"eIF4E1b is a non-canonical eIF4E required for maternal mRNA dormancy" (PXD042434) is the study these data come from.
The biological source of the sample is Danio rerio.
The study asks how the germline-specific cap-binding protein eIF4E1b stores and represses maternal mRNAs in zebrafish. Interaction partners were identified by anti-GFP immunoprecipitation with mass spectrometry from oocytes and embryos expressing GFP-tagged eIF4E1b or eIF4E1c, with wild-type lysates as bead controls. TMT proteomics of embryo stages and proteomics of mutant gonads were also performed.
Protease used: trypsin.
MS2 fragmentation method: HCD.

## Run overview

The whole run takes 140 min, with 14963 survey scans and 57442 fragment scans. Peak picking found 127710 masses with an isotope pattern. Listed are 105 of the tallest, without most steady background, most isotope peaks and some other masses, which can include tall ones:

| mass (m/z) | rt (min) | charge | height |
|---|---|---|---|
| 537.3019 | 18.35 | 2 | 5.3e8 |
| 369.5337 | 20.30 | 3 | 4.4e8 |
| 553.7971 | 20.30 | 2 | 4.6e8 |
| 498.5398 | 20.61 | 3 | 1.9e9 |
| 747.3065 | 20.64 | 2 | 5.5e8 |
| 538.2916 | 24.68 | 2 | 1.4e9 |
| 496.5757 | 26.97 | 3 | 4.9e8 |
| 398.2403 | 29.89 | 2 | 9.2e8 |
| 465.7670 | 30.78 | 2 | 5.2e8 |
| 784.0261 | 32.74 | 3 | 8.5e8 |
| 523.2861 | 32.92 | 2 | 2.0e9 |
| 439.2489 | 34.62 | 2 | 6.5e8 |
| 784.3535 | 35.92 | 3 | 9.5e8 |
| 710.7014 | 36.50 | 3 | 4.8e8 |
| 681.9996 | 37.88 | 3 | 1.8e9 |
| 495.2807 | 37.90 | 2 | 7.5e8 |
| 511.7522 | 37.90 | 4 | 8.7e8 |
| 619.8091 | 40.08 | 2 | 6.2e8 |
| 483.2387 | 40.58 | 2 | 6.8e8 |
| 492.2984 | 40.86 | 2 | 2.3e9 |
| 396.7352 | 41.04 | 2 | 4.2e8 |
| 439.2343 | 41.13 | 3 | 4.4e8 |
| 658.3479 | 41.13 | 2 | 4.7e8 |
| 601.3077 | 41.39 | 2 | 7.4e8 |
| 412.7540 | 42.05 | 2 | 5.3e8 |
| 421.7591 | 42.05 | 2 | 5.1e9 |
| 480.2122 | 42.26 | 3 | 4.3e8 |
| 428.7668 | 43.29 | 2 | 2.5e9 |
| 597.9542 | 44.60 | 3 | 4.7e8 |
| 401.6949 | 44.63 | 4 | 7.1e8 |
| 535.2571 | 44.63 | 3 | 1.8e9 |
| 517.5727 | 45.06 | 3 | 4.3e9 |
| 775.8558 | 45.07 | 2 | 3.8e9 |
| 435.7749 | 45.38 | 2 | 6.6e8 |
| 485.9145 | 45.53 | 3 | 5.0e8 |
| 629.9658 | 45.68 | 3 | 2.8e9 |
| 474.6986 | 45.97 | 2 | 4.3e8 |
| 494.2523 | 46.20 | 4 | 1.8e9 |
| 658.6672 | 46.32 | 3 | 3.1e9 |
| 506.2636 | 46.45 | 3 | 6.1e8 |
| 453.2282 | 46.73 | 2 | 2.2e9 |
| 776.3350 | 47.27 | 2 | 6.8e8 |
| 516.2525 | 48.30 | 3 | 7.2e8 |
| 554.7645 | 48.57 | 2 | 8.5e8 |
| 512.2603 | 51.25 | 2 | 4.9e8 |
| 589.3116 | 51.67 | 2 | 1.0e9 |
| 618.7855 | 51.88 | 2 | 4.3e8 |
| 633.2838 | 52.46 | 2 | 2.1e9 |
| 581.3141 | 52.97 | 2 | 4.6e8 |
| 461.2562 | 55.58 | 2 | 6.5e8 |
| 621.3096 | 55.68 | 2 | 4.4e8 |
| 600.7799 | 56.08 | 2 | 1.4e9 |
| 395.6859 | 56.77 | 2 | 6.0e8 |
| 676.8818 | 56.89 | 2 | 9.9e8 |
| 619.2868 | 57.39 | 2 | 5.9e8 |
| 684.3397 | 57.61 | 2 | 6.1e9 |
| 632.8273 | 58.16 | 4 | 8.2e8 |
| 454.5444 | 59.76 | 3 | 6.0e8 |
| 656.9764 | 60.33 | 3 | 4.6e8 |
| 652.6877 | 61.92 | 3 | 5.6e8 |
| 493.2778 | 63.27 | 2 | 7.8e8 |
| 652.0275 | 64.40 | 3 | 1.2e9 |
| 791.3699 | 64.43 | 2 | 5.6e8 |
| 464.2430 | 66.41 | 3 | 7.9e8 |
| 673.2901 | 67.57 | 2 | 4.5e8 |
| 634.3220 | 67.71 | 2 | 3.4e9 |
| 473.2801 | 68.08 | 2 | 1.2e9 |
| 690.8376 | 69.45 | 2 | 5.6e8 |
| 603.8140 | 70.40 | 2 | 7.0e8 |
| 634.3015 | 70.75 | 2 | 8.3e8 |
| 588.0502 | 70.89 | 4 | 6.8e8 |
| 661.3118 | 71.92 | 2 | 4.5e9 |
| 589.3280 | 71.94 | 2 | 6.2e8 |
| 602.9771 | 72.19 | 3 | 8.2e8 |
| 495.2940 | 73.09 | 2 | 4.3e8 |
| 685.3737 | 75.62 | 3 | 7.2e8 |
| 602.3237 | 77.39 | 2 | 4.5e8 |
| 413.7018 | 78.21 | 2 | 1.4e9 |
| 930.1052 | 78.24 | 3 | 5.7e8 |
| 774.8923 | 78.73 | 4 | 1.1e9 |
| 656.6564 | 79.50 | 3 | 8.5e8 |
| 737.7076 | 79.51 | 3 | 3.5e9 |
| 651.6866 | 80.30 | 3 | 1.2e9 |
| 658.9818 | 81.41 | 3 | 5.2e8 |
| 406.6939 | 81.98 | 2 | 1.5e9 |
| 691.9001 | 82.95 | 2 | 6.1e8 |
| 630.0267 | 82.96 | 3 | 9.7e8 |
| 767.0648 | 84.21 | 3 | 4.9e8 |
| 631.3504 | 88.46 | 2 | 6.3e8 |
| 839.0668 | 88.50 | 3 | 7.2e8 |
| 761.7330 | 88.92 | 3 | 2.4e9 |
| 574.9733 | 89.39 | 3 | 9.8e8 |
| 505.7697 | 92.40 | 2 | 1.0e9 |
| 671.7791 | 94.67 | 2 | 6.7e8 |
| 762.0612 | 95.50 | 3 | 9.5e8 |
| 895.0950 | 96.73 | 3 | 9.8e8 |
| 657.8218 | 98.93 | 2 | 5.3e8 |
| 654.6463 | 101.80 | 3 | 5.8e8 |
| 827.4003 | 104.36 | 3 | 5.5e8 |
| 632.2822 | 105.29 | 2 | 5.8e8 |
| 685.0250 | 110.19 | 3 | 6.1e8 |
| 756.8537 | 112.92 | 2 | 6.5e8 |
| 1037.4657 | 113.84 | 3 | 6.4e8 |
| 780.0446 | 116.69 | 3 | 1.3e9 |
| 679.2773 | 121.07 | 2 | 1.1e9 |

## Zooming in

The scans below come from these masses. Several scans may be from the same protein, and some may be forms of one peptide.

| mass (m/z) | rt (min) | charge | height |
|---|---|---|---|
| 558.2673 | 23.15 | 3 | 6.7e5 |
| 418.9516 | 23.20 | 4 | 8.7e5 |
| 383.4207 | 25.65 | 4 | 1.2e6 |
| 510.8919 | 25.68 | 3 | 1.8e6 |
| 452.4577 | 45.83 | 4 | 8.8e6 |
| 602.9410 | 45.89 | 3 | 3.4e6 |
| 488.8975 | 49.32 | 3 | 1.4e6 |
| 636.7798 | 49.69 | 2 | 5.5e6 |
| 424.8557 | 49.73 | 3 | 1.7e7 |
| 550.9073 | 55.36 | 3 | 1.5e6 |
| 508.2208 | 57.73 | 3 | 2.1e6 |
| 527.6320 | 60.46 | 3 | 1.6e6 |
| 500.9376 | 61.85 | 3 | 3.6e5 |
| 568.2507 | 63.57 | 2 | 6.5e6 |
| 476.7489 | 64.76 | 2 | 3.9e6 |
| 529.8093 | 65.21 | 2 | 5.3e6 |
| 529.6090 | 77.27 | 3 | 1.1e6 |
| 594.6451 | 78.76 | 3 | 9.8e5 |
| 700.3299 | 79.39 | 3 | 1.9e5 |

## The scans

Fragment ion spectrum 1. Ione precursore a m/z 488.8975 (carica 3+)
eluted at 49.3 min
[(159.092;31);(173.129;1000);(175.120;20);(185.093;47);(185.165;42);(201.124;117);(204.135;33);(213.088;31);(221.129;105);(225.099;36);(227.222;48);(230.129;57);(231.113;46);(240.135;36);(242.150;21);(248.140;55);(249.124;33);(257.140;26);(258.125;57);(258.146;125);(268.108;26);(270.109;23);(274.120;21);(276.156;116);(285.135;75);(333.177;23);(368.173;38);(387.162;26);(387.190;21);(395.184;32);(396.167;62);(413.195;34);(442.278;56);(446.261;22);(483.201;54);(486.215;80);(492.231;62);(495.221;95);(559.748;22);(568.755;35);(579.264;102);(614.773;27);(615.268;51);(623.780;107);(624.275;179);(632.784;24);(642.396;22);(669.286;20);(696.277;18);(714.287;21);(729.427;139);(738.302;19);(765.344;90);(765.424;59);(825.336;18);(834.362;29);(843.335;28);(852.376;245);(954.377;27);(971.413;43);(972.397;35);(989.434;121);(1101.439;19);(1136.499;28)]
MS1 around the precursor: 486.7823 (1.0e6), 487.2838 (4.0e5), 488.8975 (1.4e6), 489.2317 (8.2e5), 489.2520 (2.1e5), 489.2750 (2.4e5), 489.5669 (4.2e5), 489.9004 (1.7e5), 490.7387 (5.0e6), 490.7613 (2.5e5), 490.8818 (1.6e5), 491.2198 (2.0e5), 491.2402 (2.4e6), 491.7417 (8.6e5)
Annotation:
  276.16 y2 +EK
  492.23 y4 +SE
  579.26 y5 +S
  765.34 y6 +W
  852.38 y7 +S
  989.43 y8 +H
  495.22 y8^2
  1136.50 y9 +F
  568.76 y9^2
  632.78 y10^2 +Q
  201.12 b2 +SL
  258.15 y2-H2O
  387.19 y3-H2O
  834.36 y7-H2O
  486.22 y8-H2O^2
  559.75 y9-H2O^2
  623.78 y10-H2O^2
  624.28 y10-NH3^2
  173.13 a2
  225.10 internal HS
  242.15 internal LQ
  257.14 internal FH-CO
  274.12 internal SW
  285.14 internal FH
  413.20 internal QFH
  159.09 imm W
Possible identities:
  SLQFHSWSSEEK [very strong, 99%]

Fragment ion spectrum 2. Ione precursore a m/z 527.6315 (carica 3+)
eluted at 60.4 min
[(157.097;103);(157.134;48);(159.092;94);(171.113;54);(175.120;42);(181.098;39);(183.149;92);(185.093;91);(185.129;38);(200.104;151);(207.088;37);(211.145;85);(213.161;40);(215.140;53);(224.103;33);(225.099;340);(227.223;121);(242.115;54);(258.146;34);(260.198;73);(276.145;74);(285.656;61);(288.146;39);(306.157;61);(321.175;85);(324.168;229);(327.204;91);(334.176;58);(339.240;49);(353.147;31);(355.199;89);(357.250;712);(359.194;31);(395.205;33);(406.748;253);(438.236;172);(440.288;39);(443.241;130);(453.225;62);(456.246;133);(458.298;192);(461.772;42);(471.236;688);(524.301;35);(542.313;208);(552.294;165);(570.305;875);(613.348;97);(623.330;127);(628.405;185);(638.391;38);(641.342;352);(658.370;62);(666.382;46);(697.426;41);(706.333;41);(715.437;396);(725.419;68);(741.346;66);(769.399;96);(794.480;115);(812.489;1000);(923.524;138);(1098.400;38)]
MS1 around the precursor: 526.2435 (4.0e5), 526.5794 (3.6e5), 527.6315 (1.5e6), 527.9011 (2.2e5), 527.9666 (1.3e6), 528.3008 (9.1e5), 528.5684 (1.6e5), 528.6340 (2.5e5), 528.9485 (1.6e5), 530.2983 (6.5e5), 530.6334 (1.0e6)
Annotation:
  260.20 y2 +LK
  357.25 y3 +P
  458.30 y4 +T
  628.41 y6 +GL
  715.44 y7 +S
  812.49 y8 +P
  406.75 y8^2
  225.10 b2 +HS
  324.17 b3 +V
  471.24 b4 +F
  570.31 b5 +V
  285.66 b5^2
  641.34 b6 +A
  321.18 b6^2
  769.40 b7 +Q
  339.24 y3-H2O
  440.29 y4-H2O
  697.43 y7-H2O
  794.48 y8-H2O
  923.52 y9-NH3
  461.77 y9-H2O^2
  207.09 b2-H2O
  306.16 b3-H2O
  453.23 b4-H2O
  552.29 b5-H2O
  623.33 b6-H2O
  443.24 a4
  542.31 a5
  613.35 a6
  157.10 internal PS-CO
  171.11 internal VA
  183.15 internal PL-CO
  185.09 internal PS
  200.10 internal AQ
  211.15 internal PL
  215.14 internal LT
  224.10 internal PSG-H2O
  242.12 internal PSG
  258.15 internal SGL
  334.18 internal SVF
  355.20 internal PSGL
  359.19 internal SGLT
  456.25 internal PSGLT
Possible identities:
  HSVFVAQPSGLTPLK [very strong, 99%]

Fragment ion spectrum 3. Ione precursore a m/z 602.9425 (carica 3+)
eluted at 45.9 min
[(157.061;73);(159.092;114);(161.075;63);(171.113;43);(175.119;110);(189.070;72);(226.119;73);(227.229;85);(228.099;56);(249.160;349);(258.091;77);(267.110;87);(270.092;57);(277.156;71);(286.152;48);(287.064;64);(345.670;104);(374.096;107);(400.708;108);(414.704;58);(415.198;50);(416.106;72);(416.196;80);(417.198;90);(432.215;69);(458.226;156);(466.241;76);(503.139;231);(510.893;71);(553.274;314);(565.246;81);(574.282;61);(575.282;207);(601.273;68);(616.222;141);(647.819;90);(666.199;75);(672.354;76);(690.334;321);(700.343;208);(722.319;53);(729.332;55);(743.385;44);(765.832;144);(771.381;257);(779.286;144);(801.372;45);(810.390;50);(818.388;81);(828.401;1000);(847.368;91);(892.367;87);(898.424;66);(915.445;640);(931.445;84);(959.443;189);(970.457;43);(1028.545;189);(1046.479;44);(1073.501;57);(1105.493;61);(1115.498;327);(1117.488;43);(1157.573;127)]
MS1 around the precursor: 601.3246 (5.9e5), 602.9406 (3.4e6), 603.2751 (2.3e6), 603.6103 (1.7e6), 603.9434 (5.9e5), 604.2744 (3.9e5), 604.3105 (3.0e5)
Annotation:
  175.12 y1 +R
  466.24 y3 +YQ
  553.27 y4 +S
  690.33 y5 +H
  345.67 y5^2
  818.39 y6 +Q
  915.45 y7 +P
  458.23 y7^2
  1157.57 y9 +EL
  647.82 y10^2 +H
  722.32 y11^2 +C[+45.9877]
  765.83 y12^2 +S
  510.89 y12^3
  847.37 y13^2 +Y
  565.25 y13^3
  277.16 b2 +LY
  779.29 b6
  892.37 b7 +L
  1117.49 b9 +PQ
  286.15 y2-NH3
  801.37 y6-NH3
  898.42 y7-NH3
  249.16 a2
  226.12 internal PQ
  267.11 internal HE
  287.06 internal C[+45.9877]H
  374.10 internal SC[+45.9877]H
  416.11 internal C[+45.9877]HE
  503.14 internal SC[+45.9877]HE
Possible identities:
  LYSC[+45.9877]HELPQHSYQR [strong, 90%]

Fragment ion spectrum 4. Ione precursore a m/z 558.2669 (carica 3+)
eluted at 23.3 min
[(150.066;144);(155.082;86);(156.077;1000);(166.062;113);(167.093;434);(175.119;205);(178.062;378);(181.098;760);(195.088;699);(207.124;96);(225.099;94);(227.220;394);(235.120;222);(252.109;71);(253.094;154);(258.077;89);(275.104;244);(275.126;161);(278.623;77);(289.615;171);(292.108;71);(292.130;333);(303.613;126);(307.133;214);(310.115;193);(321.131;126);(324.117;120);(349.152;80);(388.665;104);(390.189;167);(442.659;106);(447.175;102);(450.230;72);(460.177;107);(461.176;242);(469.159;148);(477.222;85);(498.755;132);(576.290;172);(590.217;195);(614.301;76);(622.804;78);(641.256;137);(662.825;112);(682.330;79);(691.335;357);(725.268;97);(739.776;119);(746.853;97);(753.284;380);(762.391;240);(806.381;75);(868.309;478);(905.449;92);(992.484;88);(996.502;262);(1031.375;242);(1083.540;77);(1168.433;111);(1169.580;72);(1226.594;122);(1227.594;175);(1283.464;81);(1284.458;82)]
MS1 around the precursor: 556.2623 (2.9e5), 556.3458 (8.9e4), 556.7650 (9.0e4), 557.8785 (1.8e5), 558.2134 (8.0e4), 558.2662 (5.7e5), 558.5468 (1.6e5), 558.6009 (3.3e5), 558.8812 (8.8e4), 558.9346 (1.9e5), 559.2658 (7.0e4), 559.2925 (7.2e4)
Annotation:
  156.08 y1 +H
  390.19 y3 +PH
  477.22 y4 +S
  576.29 y5 +V
  762.39 y7 +SV
  450.23 y8^2 +H
  996.50 y9 +P
  498.76 y9^2
  1083.54 y10 +S
  1227.59 y12 +GS
  614.30 y12^2
  662.83 y13^2 +P
  691.34 y14^2 +G
  292.13 b2 +YQ
  349.15 b3 +G
  275.13 y2-H2O
  746.85 y15-NH3^2
  275.10 b2-NH3
Possible identities:
  YQGPGSSPHSVVSPHH [very strong, 99%]

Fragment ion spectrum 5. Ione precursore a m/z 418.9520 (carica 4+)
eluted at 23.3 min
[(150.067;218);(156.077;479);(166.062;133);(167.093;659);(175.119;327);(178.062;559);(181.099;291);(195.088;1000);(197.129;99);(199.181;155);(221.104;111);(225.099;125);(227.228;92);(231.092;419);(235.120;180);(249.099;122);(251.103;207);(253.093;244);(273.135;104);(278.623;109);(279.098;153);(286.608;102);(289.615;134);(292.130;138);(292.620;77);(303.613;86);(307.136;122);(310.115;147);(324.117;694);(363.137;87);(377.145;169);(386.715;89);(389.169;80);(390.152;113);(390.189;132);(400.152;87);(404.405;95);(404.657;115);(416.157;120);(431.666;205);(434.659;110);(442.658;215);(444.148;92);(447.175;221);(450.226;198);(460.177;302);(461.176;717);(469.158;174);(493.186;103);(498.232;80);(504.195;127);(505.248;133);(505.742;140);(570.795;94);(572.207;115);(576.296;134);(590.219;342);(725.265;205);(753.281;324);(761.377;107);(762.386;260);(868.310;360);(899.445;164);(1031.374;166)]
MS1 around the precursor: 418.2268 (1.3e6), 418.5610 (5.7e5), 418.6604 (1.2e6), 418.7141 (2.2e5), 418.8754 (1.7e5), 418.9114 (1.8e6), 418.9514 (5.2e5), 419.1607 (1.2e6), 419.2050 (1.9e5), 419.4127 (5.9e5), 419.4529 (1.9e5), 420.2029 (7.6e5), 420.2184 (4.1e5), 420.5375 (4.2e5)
Same neutral mass as scan 4, in a different charge state and at about the same time. Shared peaks include scan 4's b2, y1, y3, y5, y7 and y8^2.
Annotation:
  156.08 y1 +H
  390.19 y3 +PH
  576.30 y5 +VS
  762.39 y7 +SV
  899.45 y8 +H
  450.23 y8^2
  292.13 b2 +YQ
Possible identities:
  YQGPGSSPHSVVSPHH [strong, 90%]

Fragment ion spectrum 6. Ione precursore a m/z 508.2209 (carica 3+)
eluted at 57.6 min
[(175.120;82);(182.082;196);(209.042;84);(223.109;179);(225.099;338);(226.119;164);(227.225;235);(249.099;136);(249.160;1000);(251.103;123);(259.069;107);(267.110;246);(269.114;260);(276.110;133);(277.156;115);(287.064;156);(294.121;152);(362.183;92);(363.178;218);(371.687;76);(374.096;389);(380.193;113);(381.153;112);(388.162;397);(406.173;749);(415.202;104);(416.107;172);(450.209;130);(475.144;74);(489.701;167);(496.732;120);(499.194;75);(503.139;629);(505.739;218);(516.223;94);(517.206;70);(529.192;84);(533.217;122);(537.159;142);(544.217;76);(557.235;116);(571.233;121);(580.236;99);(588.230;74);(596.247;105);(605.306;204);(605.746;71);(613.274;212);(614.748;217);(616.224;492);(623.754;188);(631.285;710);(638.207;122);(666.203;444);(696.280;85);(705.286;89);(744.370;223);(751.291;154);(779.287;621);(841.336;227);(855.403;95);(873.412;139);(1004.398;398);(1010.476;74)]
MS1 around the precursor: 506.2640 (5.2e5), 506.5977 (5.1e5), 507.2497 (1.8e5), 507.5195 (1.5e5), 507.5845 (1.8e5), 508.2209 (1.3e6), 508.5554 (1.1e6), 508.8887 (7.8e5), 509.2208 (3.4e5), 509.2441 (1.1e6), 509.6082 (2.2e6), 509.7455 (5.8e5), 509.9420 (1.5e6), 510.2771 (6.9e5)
Compared with scan 3, this peptide measures about 284.16 Da lighter. Recurring here: scan 3's b2 and b6. Moved by the same mass: scan 3's y3 to 182.08 (y1 here), y4 to 269.11 (y2 here), y5 to 406.17 (y3 here), y7 to 631.29 (y5 here), y9 to 873.41 (y7 here).
Annotation:
  182.08 y1 +Y
  269.11 y2 +S
  406.17 y3 +H
  631.29 y5 +PQ
  744.37 y6 +L
  873.41 y7 +E
  1010.48 y8 +H
  505.74 y8^2
  580.24 y9^2 +C[+45.9877]
  623.75 y10^2 +S
  705.29 y11^2 +Y
  277.16 b2 +LY
  779.29 b6
  251.10 y2-H2O
  388.16 y3-H2O
  516.22 y4-H2O
  517.21 y4-NH3
  613.27 y5-H2O
  855.40 y7-H2O
  496.73 y8-H2O^2
  571.23 y9-H2O^2
  614.75 y10-H2O^2
  696.28 y11-H2O^2
  249.16 a2
  751.29 a6
  225.10 internal HS
  226.12 internal PQ
  249.10 internal HE-H2O
  259.07 internal C[+45.9877]H-CO
  267.11 internal HE
  287.06 internal C[+45.9877]H
  362.18 internal HEL-H2O
  363.18 internal PQH
  374.10 internal SC[+45.9877]H
  380.19 internal HEL
  416.11 internal C[+45.9877]HE
  450.21 internal PQHS
  503.14 internal SC[+45.9877]HE
  529.19 internal C[+45.9877]HEL
  537.16 internal YSC[+45.9877]H
Possible identities:
  LYSC[+45.9877]HELPQHSY [strong, 90%]

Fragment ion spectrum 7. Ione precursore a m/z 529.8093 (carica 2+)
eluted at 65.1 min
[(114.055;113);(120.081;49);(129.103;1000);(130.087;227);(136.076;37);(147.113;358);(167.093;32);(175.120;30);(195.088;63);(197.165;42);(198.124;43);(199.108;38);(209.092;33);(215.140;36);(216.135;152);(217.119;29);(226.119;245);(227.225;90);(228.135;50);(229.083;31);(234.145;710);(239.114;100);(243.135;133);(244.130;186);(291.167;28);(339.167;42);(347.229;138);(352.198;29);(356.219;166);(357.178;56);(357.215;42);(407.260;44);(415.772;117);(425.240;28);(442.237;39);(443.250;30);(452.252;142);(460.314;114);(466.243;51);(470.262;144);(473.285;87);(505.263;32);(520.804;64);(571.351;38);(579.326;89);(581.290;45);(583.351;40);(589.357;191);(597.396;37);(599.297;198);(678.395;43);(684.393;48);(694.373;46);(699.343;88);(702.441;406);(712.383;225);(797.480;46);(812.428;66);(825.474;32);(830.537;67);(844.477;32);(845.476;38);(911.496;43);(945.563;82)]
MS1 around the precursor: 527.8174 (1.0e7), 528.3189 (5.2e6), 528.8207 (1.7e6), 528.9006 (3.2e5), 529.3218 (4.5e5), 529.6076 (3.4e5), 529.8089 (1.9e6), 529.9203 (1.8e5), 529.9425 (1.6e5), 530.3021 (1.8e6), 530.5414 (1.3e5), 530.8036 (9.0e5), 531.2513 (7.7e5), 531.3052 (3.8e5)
Annotation:
  147.11 y1 +K
  234.15 y2 +S
  347.23 y3 +I
  460.31 y4 +L
  589.36 y5 +E
  702.44 y6 +L
  830.54 y7 +K
  415.77 y7^2
  945.56 y8 +D
  473.29 y8^2
  114.06 b1 +(ac)-A
  229.08 b2 +D
  357.18 b3 +K
  470.26 b4 +L
  712.38 b6 +EL
  825.47 b7 +I
  129.10 y1-H2O
  130.09 y1-NH3
  216.14 y2-H2O
  217.12 y2-NH3
  571.35 y5-H2O
  407.26 y7-NH3^2
  339.17 b3-H2O
  452.25 b4-H2O
  581.29 b5-H2O
  694.37 b6-H2O
  684.39 a6
  797.48 a7
  520.80 precursor-H2O^2
  215.14 internal LE-CO
  243.14 internal LE
  244.13 internal DK
  356.22 internal LEL
  357.22 internal DKL
  443.25 internal ELIS
Possible identities:
  (ac)-ADKLELISK [very strong, 99%]

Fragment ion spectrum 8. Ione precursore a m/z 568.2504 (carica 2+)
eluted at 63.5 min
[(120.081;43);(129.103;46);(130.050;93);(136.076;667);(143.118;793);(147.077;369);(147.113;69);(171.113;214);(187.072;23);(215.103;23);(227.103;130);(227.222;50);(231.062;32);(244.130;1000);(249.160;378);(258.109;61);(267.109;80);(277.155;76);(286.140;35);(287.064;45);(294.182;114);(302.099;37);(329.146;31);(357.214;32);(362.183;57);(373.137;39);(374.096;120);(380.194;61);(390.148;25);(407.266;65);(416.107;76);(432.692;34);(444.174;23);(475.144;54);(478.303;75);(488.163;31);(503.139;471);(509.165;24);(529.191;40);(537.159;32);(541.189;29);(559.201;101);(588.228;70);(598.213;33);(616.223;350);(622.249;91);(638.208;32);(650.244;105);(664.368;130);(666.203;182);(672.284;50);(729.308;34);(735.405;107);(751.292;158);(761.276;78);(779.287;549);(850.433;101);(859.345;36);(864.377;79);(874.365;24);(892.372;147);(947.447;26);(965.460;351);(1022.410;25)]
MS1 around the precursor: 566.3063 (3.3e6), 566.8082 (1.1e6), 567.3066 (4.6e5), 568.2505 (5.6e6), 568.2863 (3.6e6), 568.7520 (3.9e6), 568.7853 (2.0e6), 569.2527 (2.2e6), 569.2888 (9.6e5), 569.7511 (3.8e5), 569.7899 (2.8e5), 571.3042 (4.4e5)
Against scan 6, this peptide measures about 387.15 Da lighter. The peaks in common include scan 6's b2 and b6. Moved by the same mass: that scan's y5 to 244.13 (y2 here), y6 to 357.21 (y3 here).
Annotation:
  147.08 y1 +Q
  244.13 y2 +P
  357.21 y3 +L
  859.35 y7
  1022.41 y8 +Y
  277.16 b2 +LY
  650.24 b5 +SC[+45.9877]H
  779.29 b6 +E
  390.15 b6^2
  892.37 b7 +L
  130.05 y1-NH3
  227.10 y2-NH3
  761.28 b6-H2O
  874.37 b7-H2O
  249.16 a2
  622.25 a5
  751.29 a6
  864.38 a7
  267.11 internal HE
  287.06 internal C[+45.9877]H
  362.18 internal HEL-H2O
  374.10 internal SC[+45.9877]H
  380.19 internal HEL
  416.11 internal C[+45.9877]HE
  503.14 internal SC[+45.9877]HE
  529.19 internal C[+45.9877]HEL
  537.16 internal YSC[+45.9877]H
  136.08 imm Y
Possible identities:
  LYSC[+45.9877]HELPQ [moderate, 75%]

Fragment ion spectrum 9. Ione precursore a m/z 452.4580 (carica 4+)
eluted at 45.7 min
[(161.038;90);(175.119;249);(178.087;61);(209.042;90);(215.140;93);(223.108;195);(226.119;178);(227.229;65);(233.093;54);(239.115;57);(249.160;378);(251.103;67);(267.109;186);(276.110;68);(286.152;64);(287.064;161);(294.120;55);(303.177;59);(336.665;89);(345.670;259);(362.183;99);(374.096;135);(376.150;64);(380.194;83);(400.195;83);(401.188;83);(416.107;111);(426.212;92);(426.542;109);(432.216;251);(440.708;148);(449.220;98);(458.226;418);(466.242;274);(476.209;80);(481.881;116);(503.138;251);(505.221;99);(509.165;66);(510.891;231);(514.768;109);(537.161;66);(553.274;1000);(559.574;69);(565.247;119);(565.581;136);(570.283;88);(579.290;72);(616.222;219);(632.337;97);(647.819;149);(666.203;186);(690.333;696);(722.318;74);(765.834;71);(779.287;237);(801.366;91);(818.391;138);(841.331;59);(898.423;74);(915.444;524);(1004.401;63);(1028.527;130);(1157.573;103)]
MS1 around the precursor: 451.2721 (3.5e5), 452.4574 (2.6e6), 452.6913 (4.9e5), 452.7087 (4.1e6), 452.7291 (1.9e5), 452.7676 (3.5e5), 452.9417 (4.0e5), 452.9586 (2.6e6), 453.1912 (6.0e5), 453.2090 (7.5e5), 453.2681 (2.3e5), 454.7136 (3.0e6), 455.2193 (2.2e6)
Same neutral mass as scan 3, at another charge and at about the same time. Recurring here: scan 3's y7, y7^2, y9, y10^2, y11^2, y12^2, y12^3 and y13^3.
Annotation:
  175.12 y1 +R
  303.18 y2 +Q
  466.24 y3 +Y
  553.27 y4 +S
  690.33 y5 +H
  345.67 y5^2
  818.39 y6 +Q
  915.44 y7 +P
  458.23 y7^2
  1028.53 y8 +L
  514.77 y8^2
  1157.57 y9 +E
  579.29 y9^2
  647.82 y10^2 +H
  432.22 y10^3
  722.32 y11^2 +C[+45.9877]
  481.88 y11^3
  765.83 y12^2 +S
  510.89 y12^3
  565.25 y13^3 +Y
  779.29 b6
  286.15 y2-NH3
  336.67 y5-H2O^2
  801.37 y6-NH3
  401.19 y6-NH3^2
  898.42 y7-NH3
  570.28 y9-H2O^2
  249.16 a2
  223.11 internal YS-CO
  226.12 internal PQ
  233.09 internal YS-H2O
  239.12 internal HE-CO
  251.10 internal YS
  267.11 internal HE
  287.06 internal C[+45.9877]H
  362.18 internal HEL-H2O
  374.10 internal SC[+45.9877]H
  380.19 internal HEL
  416.11 internal C[+45.9877]HE
  503.14 internal SC[+45.9877]HE
  537.16 internal YSC[+45.9877]H
  565.58 y13^3+i
Possible identities:
  LYSC[+45.9877]HELPQHSYQR [strong, 90%]

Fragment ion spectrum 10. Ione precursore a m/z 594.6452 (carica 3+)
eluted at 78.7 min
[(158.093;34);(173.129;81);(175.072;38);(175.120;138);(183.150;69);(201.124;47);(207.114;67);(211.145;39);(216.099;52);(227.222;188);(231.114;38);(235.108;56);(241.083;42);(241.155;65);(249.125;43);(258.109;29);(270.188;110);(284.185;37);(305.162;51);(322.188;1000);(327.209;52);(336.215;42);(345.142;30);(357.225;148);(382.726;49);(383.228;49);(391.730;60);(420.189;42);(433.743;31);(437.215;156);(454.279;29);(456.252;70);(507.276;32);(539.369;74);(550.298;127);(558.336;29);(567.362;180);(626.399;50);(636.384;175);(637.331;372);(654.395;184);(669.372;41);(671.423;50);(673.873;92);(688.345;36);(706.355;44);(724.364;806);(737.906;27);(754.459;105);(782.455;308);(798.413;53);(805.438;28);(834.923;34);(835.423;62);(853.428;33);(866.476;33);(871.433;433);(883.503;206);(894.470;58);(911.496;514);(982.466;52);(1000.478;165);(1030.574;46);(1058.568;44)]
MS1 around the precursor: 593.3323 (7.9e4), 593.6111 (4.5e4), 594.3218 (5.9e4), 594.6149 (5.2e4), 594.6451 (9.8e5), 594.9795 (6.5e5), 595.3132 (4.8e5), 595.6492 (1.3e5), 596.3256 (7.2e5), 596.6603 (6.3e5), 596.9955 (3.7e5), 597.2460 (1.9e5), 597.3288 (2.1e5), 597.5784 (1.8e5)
Annotation:
  175.12 y1 +R
  322.19 y2 +F
  437.22 y3 +D
  550.30 y4 +L
  637.33 y5 +S
  724.36 y6 +S
  871.43 y7 +F
  1000.48 y8 +E
  834.92 y14^2
  201.12 b2 +LS
  357.23 b3 +R
  454.28 b4 +P
  567.36 b5 +L
  284.19 b5^2
  654.40 b6 +S
  782.46 b7 +Q
  391.73 b7^2
  911.50 b8 +E
  456.25 b8^2
  1058.57 b9 +F
  158.09 y1-NH3
  305.16 y2-NH3
  420.19 y3-NH3
  706.36 y6-H2O
  853.43 y7-H2O
  982.47 y8-H2O
  636.38 b6-H2O
  382.73 b7-H2O^2
  894.47 b8-NH3
  173.13 a2
  539.37 a5
  626.40 a6
  754.46 a7
  883.50 a8
  1030.57 a9
  175.07 internal SS
  183.15 internal PL-CO
  207.11 internal FS-CO
  211.15 internal PL
  216.10 internal SQ
  235.11 internal FS
  258.11 internal QE
  345.14 internal SQE
  835.42 y14^2+i
Possible identities:
  LSRPLSQEFSSLDFR [very strong, 99%]

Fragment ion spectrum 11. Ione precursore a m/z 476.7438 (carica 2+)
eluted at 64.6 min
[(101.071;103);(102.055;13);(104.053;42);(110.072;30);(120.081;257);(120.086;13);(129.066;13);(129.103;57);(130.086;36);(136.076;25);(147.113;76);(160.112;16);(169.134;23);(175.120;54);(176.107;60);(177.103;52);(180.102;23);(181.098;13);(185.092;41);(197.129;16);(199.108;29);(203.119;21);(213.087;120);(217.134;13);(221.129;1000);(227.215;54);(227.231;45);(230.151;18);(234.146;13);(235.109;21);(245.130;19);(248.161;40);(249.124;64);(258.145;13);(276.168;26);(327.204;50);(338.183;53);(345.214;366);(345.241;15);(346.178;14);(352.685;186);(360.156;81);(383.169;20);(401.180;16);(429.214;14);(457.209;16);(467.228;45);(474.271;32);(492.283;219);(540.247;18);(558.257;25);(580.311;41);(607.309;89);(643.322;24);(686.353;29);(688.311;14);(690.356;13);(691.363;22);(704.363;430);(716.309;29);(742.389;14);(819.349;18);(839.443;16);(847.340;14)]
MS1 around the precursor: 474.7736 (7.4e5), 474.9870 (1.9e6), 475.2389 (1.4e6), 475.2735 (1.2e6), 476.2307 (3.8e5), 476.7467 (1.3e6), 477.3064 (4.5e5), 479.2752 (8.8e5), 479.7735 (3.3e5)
Annotation:
  147.11 y1 +K
  248.16 y2 +T
  345.21 y3 +P
  492.28 y4 +F
  607.31 y5 +D
  704.36 y6 +P
  352.69 y6^2
  249.12 b2 +TF
  346.18 b3 +P
  129.10 y1-H2O
  130.09 y1-NH3
  230.15 y2-H2O
  327.20 y3-H2O
  474.27 y4-H2O
  686.35 y6-H2O
  221.13 a2
  181.10 internal PT-H2O
  185.09 internal PD-CO
  199.11 internal PT
  213.09 internal PD
  217.13 internal FP-CO
  245.13 internal FP
  360.16 internal FPD
  457.21 internal PDFP
  558.26 internal PDFPT
  120.08 imm F
Possible identities:
  TFPDFPTK [strong, 95%]

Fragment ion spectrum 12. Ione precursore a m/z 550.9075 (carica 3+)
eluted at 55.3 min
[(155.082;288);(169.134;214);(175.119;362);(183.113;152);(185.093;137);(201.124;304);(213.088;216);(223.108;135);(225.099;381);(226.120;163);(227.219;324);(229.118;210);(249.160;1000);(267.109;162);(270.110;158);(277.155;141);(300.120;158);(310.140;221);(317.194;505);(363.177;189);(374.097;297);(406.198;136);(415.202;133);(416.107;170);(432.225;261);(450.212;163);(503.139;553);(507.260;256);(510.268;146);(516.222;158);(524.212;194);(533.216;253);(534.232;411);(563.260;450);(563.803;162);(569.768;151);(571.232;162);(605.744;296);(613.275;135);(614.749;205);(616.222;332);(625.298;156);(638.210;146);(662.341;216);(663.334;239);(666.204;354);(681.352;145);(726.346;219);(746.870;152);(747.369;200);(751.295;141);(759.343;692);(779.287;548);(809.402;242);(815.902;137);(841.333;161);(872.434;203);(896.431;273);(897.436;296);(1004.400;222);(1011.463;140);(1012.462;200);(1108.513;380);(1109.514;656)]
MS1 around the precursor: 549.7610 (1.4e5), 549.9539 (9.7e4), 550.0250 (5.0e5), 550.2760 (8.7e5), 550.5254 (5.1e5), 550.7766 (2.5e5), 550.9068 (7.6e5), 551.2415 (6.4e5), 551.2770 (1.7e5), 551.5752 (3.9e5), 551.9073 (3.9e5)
Against scan 6, the neutral mass is about 128.06 Da heavier. The peaks in common include that scan's b2 and b6. Shifted by that mass, divided by the ion's charge: that scan's y1 to 310.14 (y2 here), y3 to 534.23 (y4 here), y5 to 759.34 (y6 here), y6 to 872.43 (y7 here), y8^2 to 569.77 (y9^2 here).
Annotation:
  310.14 y2 +YQ
  534.23 y4 +HS
  759.34 y6 +PQ
  872.43 y7 +L
  569.77 y9^2 +HE
  277.16 b2 +LY
  779.29 b6
  516.22 y4-H2O
  249.16 a2
  751.30 a6
  363.18 internal PQH
  374.10 internal SC[+45.9877]H
  416.11 internal C[+45.9877]HE
  450.21 internal PQHS
  503.14 internal SC[+45.9877]HE
  613.28 internal PQHSY
Possible identities:
  LYSC[+45.9877]HELPQHSYQ [moderate, 80%]

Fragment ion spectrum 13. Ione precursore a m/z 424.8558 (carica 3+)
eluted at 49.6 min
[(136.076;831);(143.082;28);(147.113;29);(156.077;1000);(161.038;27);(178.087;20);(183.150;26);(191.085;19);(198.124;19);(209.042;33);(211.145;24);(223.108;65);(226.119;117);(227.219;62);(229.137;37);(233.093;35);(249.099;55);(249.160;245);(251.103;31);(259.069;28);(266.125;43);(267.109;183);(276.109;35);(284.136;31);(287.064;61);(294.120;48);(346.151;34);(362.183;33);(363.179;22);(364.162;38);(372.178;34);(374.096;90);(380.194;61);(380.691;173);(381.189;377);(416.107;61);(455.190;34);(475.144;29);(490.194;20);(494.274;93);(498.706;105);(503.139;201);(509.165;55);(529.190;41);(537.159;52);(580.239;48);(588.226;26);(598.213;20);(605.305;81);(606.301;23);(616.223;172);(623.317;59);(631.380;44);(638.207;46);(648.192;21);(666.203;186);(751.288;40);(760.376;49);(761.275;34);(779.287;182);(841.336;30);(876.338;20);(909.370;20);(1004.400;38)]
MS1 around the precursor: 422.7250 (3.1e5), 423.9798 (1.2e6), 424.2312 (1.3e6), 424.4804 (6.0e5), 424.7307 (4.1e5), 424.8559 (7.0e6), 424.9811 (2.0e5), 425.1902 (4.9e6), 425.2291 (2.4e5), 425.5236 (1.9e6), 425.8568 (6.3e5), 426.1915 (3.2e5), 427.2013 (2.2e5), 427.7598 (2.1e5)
Compared with scan 6, the neutral mass is about 250.10 Da lighter. Recurring here: that scan's b6. Shifted by that mass: that scan's y3 to 156.08 (y1 here), y5 to 381.19 (y3 here), y6 to 494.27 (y4 here), y7 to 623.32 (y5 here), y8 to 760.38 (y6 here).
Annotation:
  156.08 y1 +H
  284.14 y2 +Q
  381.19 y3 +P
  494.27 y4 +L
  623.32 y5 +E
  760.38 y6 +H
  380.69 y6^2
  909.37 y7 +C[+45.9877]
  455.19 y7^2
  498.71 y8^2 +S
  580.24 y9^2 +Y
  779.29 b6
  266.13 y2-H2O
  267.11 y2-NH3
  363.18 y3-H2O
  364.16 y3-NH3
  605.31 y5-H2O
  372.18 y6-NH3^2
  490.19 y8-NH3^2
  761.28 b6-H2O
  249.16 a2
  751.29 a6
  183.15 internal LP-CO
  198.12 internal PQ-CO
  211.15 internal LP
  223.11 internal YS-CO
  226.12 internal PQ
  233.09 internal YS-H2O
  251.10 internal YS
  259.07 internal C[+45.9877]H-CO
  287.06 internal C[+45.9877]H
  362.18 internal HEL-H2O
  374.10 internal SC[+45.9877]H
  380.19 internal HEL
  416.11 internal C[+45.9877]HE
  503.14 internal SC[+45.9877]HE
  529.19 internal C[+45.9877]HEL
  537.16 internal YSC[+45.9877]H
  136.08 imm Y
Possible identities:
  LYSC[+45.9877]HELPQH [strong, 90%]

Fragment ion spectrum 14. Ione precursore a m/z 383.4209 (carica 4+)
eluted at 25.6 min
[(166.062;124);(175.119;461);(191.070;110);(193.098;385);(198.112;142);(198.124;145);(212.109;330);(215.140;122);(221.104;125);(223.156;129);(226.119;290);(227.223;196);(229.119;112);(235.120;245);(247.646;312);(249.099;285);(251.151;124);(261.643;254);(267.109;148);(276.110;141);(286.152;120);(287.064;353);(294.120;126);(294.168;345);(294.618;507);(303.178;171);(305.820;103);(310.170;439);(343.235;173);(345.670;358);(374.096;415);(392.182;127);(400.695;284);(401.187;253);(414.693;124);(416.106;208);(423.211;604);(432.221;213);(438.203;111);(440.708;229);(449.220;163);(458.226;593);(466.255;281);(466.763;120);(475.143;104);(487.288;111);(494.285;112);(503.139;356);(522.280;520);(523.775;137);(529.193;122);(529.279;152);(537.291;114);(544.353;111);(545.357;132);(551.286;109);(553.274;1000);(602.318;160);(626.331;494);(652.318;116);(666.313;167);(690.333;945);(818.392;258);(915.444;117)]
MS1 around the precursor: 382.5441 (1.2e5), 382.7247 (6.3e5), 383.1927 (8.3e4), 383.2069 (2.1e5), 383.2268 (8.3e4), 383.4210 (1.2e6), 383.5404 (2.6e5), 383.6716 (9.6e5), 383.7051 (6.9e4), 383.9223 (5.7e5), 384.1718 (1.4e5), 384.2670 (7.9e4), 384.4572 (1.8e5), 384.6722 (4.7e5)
Compared with scan 9, the neutral mass is about 276.15 Da lighter. Shared peaks include that scan's y1, y2, y4, y5, y5^2, y6, y7 and y7^2. Moved by the same mass: scan 9's b6 to 503.14 (b4 here).
Annotation:
  175.12 y1 +R
  303.18 y2 +Q
  553.27 y4 +SY
  690.33 y5 +H
  345.67 y5^2
  818.39 y6 +Q
  915.44 y7 +P
  458.23 y7^2
  305.82 y7^3
  374.10 b3 +SC[+45.9877]H
  503.14 b4 +E
  286.15 y2-NH3
  449.22 y3-NH3
  400.70 y6-H2O^2
  401.19 y6-NH3^2
  475.14 a4
  416.11 internal C[+45.9877]HE
  529.19 internal C[+45.9877]HEL
Possible identities:
  SC[+45.9877]HELPQHSYQR [strong, 90%]

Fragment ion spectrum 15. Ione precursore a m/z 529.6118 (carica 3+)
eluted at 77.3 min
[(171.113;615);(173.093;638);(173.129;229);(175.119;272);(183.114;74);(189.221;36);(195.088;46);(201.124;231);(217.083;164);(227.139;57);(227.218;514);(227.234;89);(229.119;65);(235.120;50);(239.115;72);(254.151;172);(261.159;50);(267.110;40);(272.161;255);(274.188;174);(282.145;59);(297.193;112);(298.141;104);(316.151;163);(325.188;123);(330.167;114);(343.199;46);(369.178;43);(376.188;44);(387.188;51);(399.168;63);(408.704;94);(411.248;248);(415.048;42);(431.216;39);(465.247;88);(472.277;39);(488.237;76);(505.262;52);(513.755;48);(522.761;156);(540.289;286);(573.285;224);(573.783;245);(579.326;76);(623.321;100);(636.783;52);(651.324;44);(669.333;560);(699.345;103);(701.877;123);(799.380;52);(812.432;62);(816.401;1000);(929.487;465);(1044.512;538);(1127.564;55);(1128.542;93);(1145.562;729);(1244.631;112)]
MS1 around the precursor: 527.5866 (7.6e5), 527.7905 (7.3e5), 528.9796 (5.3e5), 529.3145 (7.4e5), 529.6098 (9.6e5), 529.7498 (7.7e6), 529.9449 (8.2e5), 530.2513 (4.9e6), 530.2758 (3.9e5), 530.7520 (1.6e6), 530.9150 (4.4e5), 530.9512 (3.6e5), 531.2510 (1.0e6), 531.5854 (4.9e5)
Annotation:
  175.12 y1 +R
  274.19 y2 +V
  411.25 y3 +H
  540.29 y4 +E
  669.33 y5 +E
  816.40 y6 +F
  408.70 y6^2
  929.49 y7 +L
  465.25 y7^2
  1044.51 y8 +D
  522.76 y8^2
  1145.56 y9 +T
  573.29 y9^2
  1244.63 y10 +V
  171.11 b2 +AV
  272.16 b3 +T
  343.20 b4 +A
  651.32 y5-H2O
  799.38 y6-NH3
  513.76 y8-H2O^2
  1128.54 y9-NH3
  254.15 b3-H2O
  325.19 b4-H2O
  173.09 internal TA
  173.13 internal VT-CO
  183.11 internal VT-H2O
  201.12 internal VT
  217.08 internal TD
  229.12 internal DL
  239.12 internal EH-CO
  261.16 internal LF
  267.11 internal EH
  298.14 internal VTD-H2O
  316.15 internal VTD
  330.17 internal TDL
  376.19 internal DLF
  387.19 internal AVTD
  573.78 y9^2+i
Possible identities:
  AVTAVTDLFEEHVR [very strong, 99%]

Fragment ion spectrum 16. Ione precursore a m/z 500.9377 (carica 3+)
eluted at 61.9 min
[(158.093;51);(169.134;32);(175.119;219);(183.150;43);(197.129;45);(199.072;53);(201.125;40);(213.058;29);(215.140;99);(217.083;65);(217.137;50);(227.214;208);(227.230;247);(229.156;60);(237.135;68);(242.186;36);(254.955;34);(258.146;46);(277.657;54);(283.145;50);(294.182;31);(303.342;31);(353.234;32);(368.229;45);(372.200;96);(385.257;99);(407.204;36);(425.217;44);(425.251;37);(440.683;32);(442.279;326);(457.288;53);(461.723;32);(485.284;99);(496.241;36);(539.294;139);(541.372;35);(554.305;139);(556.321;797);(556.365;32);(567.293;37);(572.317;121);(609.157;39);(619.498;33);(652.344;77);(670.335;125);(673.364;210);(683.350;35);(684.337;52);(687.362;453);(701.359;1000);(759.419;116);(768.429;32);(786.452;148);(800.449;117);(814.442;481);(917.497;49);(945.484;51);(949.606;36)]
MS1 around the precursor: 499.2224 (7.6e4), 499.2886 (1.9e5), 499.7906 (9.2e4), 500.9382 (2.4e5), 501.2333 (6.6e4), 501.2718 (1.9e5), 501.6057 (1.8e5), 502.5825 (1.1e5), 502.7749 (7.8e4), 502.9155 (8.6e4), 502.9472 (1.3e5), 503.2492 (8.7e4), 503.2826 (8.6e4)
Annotation:
  175.12 y1 +R
  385.26 y3 +PI
  442.28 y4 +G
  556.32 y5 +N
  687.36 y6 +M
  800.45 y7 +L
  372.20 b3 +RQS
  485.28 b4 +L
  572.32 b5 +S
  701.36 b6 +E
  814.44 b7 +L
  945.48 b8 +M
  158.09 y1-NH3
  368.23 y3-NH3
  425.25 y4-NH3
  539.29 y5-NH3
  670.34 y6-NH3
  554.31 b5-H2O
  277.66 b5-H2O^2
  683.35 b6-H2O
  684.34 b6-NH3
  457.29 a4
  673.36 a6
  786.45 a7
  199.07 internal SE-H2O
  201.13 internal SL
  217.08 internal SE
Possible identities:
  RQSLSELMNGPIR [very strong, 99%]

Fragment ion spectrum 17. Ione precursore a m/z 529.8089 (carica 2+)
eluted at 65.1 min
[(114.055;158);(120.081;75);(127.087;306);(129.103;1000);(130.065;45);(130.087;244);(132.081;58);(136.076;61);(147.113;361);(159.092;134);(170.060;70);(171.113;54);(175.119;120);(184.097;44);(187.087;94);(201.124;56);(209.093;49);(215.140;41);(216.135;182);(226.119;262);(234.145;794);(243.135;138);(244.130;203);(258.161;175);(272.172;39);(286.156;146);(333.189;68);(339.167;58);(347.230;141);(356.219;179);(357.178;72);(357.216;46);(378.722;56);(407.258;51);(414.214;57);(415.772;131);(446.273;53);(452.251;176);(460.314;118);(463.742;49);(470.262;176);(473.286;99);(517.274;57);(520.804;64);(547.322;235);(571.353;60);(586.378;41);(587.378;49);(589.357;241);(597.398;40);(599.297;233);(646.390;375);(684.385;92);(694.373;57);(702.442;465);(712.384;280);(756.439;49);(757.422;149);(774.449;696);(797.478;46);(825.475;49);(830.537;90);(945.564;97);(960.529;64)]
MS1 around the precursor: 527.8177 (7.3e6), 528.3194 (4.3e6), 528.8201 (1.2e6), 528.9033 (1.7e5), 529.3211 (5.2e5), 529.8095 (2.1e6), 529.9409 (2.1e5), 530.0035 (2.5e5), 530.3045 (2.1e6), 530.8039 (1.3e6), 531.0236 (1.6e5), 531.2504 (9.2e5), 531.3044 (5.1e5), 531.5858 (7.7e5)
Same precursor as scan 7 and at about the same time. Shared peaks include that scan's y3, y4, y5, y6, y7, y7^2, y8 and y8^2.
Annotation:
  147.11 y1 +K
  234.15 y2 +S
  347.23 y3 +I
  460.31 y4 +L
  589.36 y5 +E
  702.44 y6 +L
  830.54 y7 +K
  415.77 y7^2
  945.56 y8 +D
  473.29 y8^2
  114.06 b1 +(ac)-A
  357.18 b3 +DK
  470.26 b4 +L
  712.38 b6 +EL
  825.48 b7 +I
  129.10 y1-H2O
  130.09 y1-NH3
  216.14 y2-H2O
  407.26 y7-NH3^2
  339.17 b3-H2O
  452.25 b4-H2O
  694.37 b6-H2O
  797.48 a7
  520.80 precursor-H2O^2
  201.12 internal IS
  215.14 internal LE-CO
  243.14 internal LE
  244.13 internal DK
  356.22 internal LEL
  357.22 internal DKL
Possible identities:
  (ac)-ADKLELISK [very strong, 99%]

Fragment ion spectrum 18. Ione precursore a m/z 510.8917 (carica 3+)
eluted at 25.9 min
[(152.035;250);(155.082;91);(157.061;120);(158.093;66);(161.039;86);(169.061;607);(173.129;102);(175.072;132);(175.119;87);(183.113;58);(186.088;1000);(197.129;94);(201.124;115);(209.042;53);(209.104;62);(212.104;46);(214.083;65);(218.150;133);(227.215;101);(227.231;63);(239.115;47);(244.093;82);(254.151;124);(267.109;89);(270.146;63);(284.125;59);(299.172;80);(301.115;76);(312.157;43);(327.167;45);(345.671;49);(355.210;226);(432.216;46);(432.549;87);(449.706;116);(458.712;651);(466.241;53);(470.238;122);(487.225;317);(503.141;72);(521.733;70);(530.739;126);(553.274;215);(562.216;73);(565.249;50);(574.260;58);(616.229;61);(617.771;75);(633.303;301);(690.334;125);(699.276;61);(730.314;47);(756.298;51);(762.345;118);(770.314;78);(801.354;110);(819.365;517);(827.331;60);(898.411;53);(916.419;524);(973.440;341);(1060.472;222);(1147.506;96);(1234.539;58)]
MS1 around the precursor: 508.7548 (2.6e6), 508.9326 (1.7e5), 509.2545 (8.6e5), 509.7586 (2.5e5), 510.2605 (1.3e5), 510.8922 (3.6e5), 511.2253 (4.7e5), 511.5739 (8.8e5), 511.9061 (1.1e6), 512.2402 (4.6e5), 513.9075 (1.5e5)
The same neutral mass as scan 14, at another charge and at about the same time. Recurring here: scan 14's b4, y1, y4, y5 and y5^2.
Annotation:
  175.12 y1 +R
  466.24 y3 +YQ
  553.27 y4 +S
  690.33 y5 +H
  345.67 y5^2
  432.22 y10^3
  503.14 b4
  616.23 b5 +L
  158.09 y1-NH3
  898.41 y7-NH3
  209.04 a2
Possible identities:
  SC[+45.9877]HELPQHSYQR [strong, 85%]

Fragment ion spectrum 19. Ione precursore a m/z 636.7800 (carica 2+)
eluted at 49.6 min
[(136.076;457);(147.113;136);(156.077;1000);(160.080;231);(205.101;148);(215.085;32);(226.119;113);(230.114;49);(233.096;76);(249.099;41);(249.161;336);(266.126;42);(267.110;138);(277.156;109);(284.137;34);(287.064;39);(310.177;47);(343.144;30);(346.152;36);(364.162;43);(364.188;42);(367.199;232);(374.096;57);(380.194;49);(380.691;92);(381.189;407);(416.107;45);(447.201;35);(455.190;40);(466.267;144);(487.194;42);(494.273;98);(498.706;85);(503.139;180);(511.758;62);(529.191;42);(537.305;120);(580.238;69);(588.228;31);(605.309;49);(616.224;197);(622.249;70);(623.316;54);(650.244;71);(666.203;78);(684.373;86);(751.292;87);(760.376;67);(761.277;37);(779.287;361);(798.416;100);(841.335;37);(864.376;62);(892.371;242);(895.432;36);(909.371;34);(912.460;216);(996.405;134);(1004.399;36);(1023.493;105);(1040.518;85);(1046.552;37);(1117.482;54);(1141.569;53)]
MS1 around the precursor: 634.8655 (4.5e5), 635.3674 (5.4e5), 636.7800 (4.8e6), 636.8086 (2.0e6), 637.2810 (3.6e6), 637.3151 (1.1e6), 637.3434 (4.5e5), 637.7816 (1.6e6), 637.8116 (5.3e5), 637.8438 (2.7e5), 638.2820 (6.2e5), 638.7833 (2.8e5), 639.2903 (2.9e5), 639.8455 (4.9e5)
The same neutral mass as scan 13, in a different charge state and at about the same time. Recurring here: scan 13's y4, y5, y6, y6^2, y7, y7^2, y8^2 and y9^2.
Annotation:
  156.08 y1 +H
  284.14 y2 +Q
  381.19 y3 +P
  494.27 y4 +L
  623.32 y5 +E
  760.38 y6 +H
  380.69 y6^2
  909.37 y7 +C[+45.9877]
  455.19 y7^2
  996.41 y8 +S
  498.71 y8^2
  580.24 y9^2 +Y
  277.16 b2 +LY
  364.19 b3 +S
  650.24 b5 +C[+45.9877]H
  779.29 b6 +E
  892.37 b7 +L
  1117.48 b9 +PQ
  266.13 y2-H2O
  267.11 y2-NH3
  364.16 y3-NH3
  605.31 y5-H2O
  761.28 b6-H2O
  249.16 a2
  622.25 a5
  751.29 a6
  864.38 a7
  226.12 internal PQ
  287.06 internal C[+45.9877]H
  374.10 internal SC[+45.9877]H
  380.19 internal HEL
  416.11 internal C[+45.9877]HE
  503.14 internal SC[+45.9877]HE
  529.19 internal C[+45.9877]HEL
  136.08 imm Y
Possible identities:
  LYSC[+45.9877]HELPQH [strong, 90%]

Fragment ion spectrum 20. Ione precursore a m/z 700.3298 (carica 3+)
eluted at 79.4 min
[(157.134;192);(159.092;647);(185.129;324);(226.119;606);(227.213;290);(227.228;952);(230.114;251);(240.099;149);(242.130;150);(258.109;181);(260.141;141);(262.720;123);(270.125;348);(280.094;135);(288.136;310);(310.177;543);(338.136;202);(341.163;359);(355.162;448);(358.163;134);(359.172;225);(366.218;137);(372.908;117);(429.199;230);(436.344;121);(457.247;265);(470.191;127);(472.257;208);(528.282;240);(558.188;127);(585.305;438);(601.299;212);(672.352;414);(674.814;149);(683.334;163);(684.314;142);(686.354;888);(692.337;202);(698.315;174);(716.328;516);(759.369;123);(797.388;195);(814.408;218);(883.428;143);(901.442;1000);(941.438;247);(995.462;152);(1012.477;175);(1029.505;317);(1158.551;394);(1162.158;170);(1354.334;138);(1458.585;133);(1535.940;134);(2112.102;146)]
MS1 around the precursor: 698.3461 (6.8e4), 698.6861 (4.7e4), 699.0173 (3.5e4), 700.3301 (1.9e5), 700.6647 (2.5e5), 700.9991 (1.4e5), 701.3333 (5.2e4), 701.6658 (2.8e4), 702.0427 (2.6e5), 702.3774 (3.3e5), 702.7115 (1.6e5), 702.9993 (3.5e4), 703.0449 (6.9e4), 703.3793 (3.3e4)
Annotation:
  310.18 y2 +YK
  457.25 y3 +F
  528.28 y4 +A
  585.31 y5 +G
  686.35 y6 +T
  814.41 y7 +Q
  901.44 y8 +S
  1029.51 y9 +Q
  1158.55 y10 +E
  692.34 y12^2 +PQ
  288.14 b2 +WT
  359.17 b3 +A
  472.26 b4 +L
  601.30 b5 +E
  716.33 b6 +D
  941.44 b8 +PQ
  797.39 y7-NH3
  883.43 y8-H2O
  1012.48 y9-NH3
  683.33 y12-H2O^2
  270.13 b2-H2O
  341.16 b3-H2O
  698.32 b6-H2O
  260.14 a2
  157.13 internal AL-CO
  185.13 internal AL
  226.12 internal PQ
  230.11 internal QT
  240.10 internal QE-H2O
  258.11 internal QE
  355.16 internal PQE
  358.16 internal LED
  429.20 internal ALED
  470.19 internal EDPQ
  159.09 imm W
Possible identities:
  WTALEDPQEQSQTGAFYK [very strong, 99%]

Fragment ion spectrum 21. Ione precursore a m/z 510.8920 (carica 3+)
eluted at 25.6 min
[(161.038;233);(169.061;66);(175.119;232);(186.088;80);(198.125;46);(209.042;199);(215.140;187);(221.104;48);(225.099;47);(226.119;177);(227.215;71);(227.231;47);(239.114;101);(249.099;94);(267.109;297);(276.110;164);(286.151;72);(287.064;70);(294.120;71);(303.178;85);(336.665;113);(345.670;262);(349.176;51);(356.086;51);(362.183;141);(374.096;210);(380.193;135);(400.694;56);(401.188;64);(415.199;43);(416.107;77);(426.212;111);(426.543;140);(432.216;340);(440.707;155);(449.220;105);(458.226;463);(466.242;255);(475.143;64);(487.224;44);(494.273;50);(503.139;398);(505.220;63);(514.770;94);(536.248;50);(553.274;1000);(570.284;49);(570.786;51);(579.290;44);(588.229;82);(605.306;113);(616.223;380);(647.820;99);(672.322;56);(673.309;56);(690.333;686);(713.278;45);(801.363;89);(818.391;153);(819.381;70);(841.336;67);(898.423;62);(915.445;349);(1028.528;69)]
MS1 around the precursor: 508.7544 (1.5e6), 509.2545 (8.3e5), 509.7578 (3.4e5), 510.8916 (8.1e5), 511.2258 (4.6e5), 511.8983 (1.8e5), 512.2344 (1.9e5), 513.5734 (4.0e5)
Same neutral mass as scan 14, in a different charge state and at about the same time. Recurring here: that scan's y1, y2, y4, y5, y5^2, y6, y7 and y7^2.
Annotation:
  175.12 y1 +R
  303.18 y2 +Q
  466.24 y3 +Y
  553.27 y4 +S
  690.33 y5 +H
  345.67 y5^2
  818.39 y6 +Q
  915.45 y7 +P
  458.23 y7^2
  1028.53 y8 +L
  514.77 y8^2
  579.29 y9^2 +E
  647.82 y10^2 +H
  432.22 y10^3
  374.10 b3 +SC[+45.9877]H
  503.14 b4 +E
  616.22 b5 +L
  713.28 b6 +P
  841.34 b7 +Q
  286.15 y2-NH3
  449.22 y3-NH3
  536.25 y4-NH3
  672.32 y5-H2O
  673.31 y5-NH3
  336.67 y5-H2O^2
  801.36 y6-NH3
  400.69 y6-H2O^2
  401.19 y6-NH3^2
  898.42 y7-NH3
  570.28 y9-H2O^2
  356.09 b3-H2O
  209.04 a2
  475.14 a4
  588.23 a5
  505.22 precursor-NH3^3
  198.13 internal PQ-CO
  225.10 internal HS
  226.12 internal PQ
  239.11 internal HE-CO
  249.10 internal HE-H2O
  267.11 internal HE
  287.06 internal C[+45.9877]H
  362.18 internal HEL-H2O
  380.19 internal HEL
  416.11 internal C[+45.9877]HE
  570.79 y9-H2O^2+i
Possible identities:
  SC[+45.9877]HELPQHSYQR [strong, 90%]

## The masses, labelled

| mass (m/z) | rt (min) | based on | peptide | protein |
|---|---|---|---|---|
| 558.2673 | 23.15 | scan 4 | YQGPGSSPHSVVSPHH | pdlim2 |
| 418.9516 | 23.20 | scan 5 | YQGPGSSPHSVVSPHH | pdlim2 |
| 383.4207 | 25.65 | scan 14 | SC[+45.9877]HELPQHSYQR | si:ch211-146l10.8 |
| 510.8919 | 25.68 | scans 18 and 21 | SC[+45.9877]HELPQHSYQR | si:ch211-146l10.8 |
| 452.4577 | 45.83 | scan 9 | LYSC[+45.9877]HELPQHSYQR | si:ch211-146l10.8 |
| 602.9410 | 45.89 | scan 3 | LYSC[+45.9877]HELPQHSYQR | si:ch211-146l10.8 |
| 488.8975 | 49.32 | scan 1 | SLQFHSWSSEEK | pdlim2 |
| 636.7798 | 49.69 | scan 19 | LYSC[+45.9877]HELPQH | si:ch211-146l10.8 |
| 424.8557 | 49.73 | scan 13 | LYSC[+45.9877]HELPQH | si:ch211-146l10.8 |
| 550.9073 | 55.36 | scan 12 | LYSC[+45.9877]HELPQHSYQ (uncertain) | si:ch211-146l10.8, if the peptide is right |
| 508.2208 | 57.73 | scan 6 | LYSC[+45.9877]HELPQHSY | si:ch211-146l10.8 |
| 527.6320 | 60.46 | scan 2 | HSVFVAQPSGLTPLK | si:ch211-146l10.8 |
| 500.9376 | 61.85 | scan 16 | RQSLSELMNGPIR | scpep1 |
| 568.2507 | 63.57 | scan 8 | LYSC[+45.9877]HELPQ (uncertain) | si:ch211-146l10.8, if the peptide is right |
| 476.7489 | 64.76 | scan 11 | TFPDFPTK | aprt |
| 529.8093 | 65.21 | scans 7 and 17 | (ac)-ADKLELISK | aprt |
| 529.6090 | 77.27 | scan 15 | AVTAVTDLFEEHVR | aprt |
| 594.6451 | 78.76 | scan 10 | LSRPLSQEFSSLDFR | pdlim2 |
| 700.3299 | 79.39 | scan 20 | WTALEDPQEQSQTGAFYK | scpep1 |

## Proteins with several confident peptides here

- Scans 1, 4, 5 and 10: 3 peptides of PDZ and LIM domain protein 2 (pdlim2, A0A8M3AVD9). These scans cover residues 154-165, 172-186 and 349-364 of its 364 residues.
- Scans 2, 3, 6, 9, 13, 14, 18, 19 and 21: 5 peptides of POU domain, class 6, transcription factor 2 isoform X1 (si:ch211-146l10.8, A0A140LFX8). These scans cover residues 547-560 and 743-757 of its 858 residues. Scans 8 and 12 may belong here too.
- Scans 7, 11, 15 and 17: 3 peptides of Adenine phosphoribosyltransferase (aprt, Q6PEI8). These scans cover residues 2-10, 14-21 and 37-50 of its 177 residues.
- Scans 16 and 20: 2 peptides of Carboxypeptidase (scpep1, Q7ZVE2). These scans cover residues 299-311 and 392-409 of its 445 residues.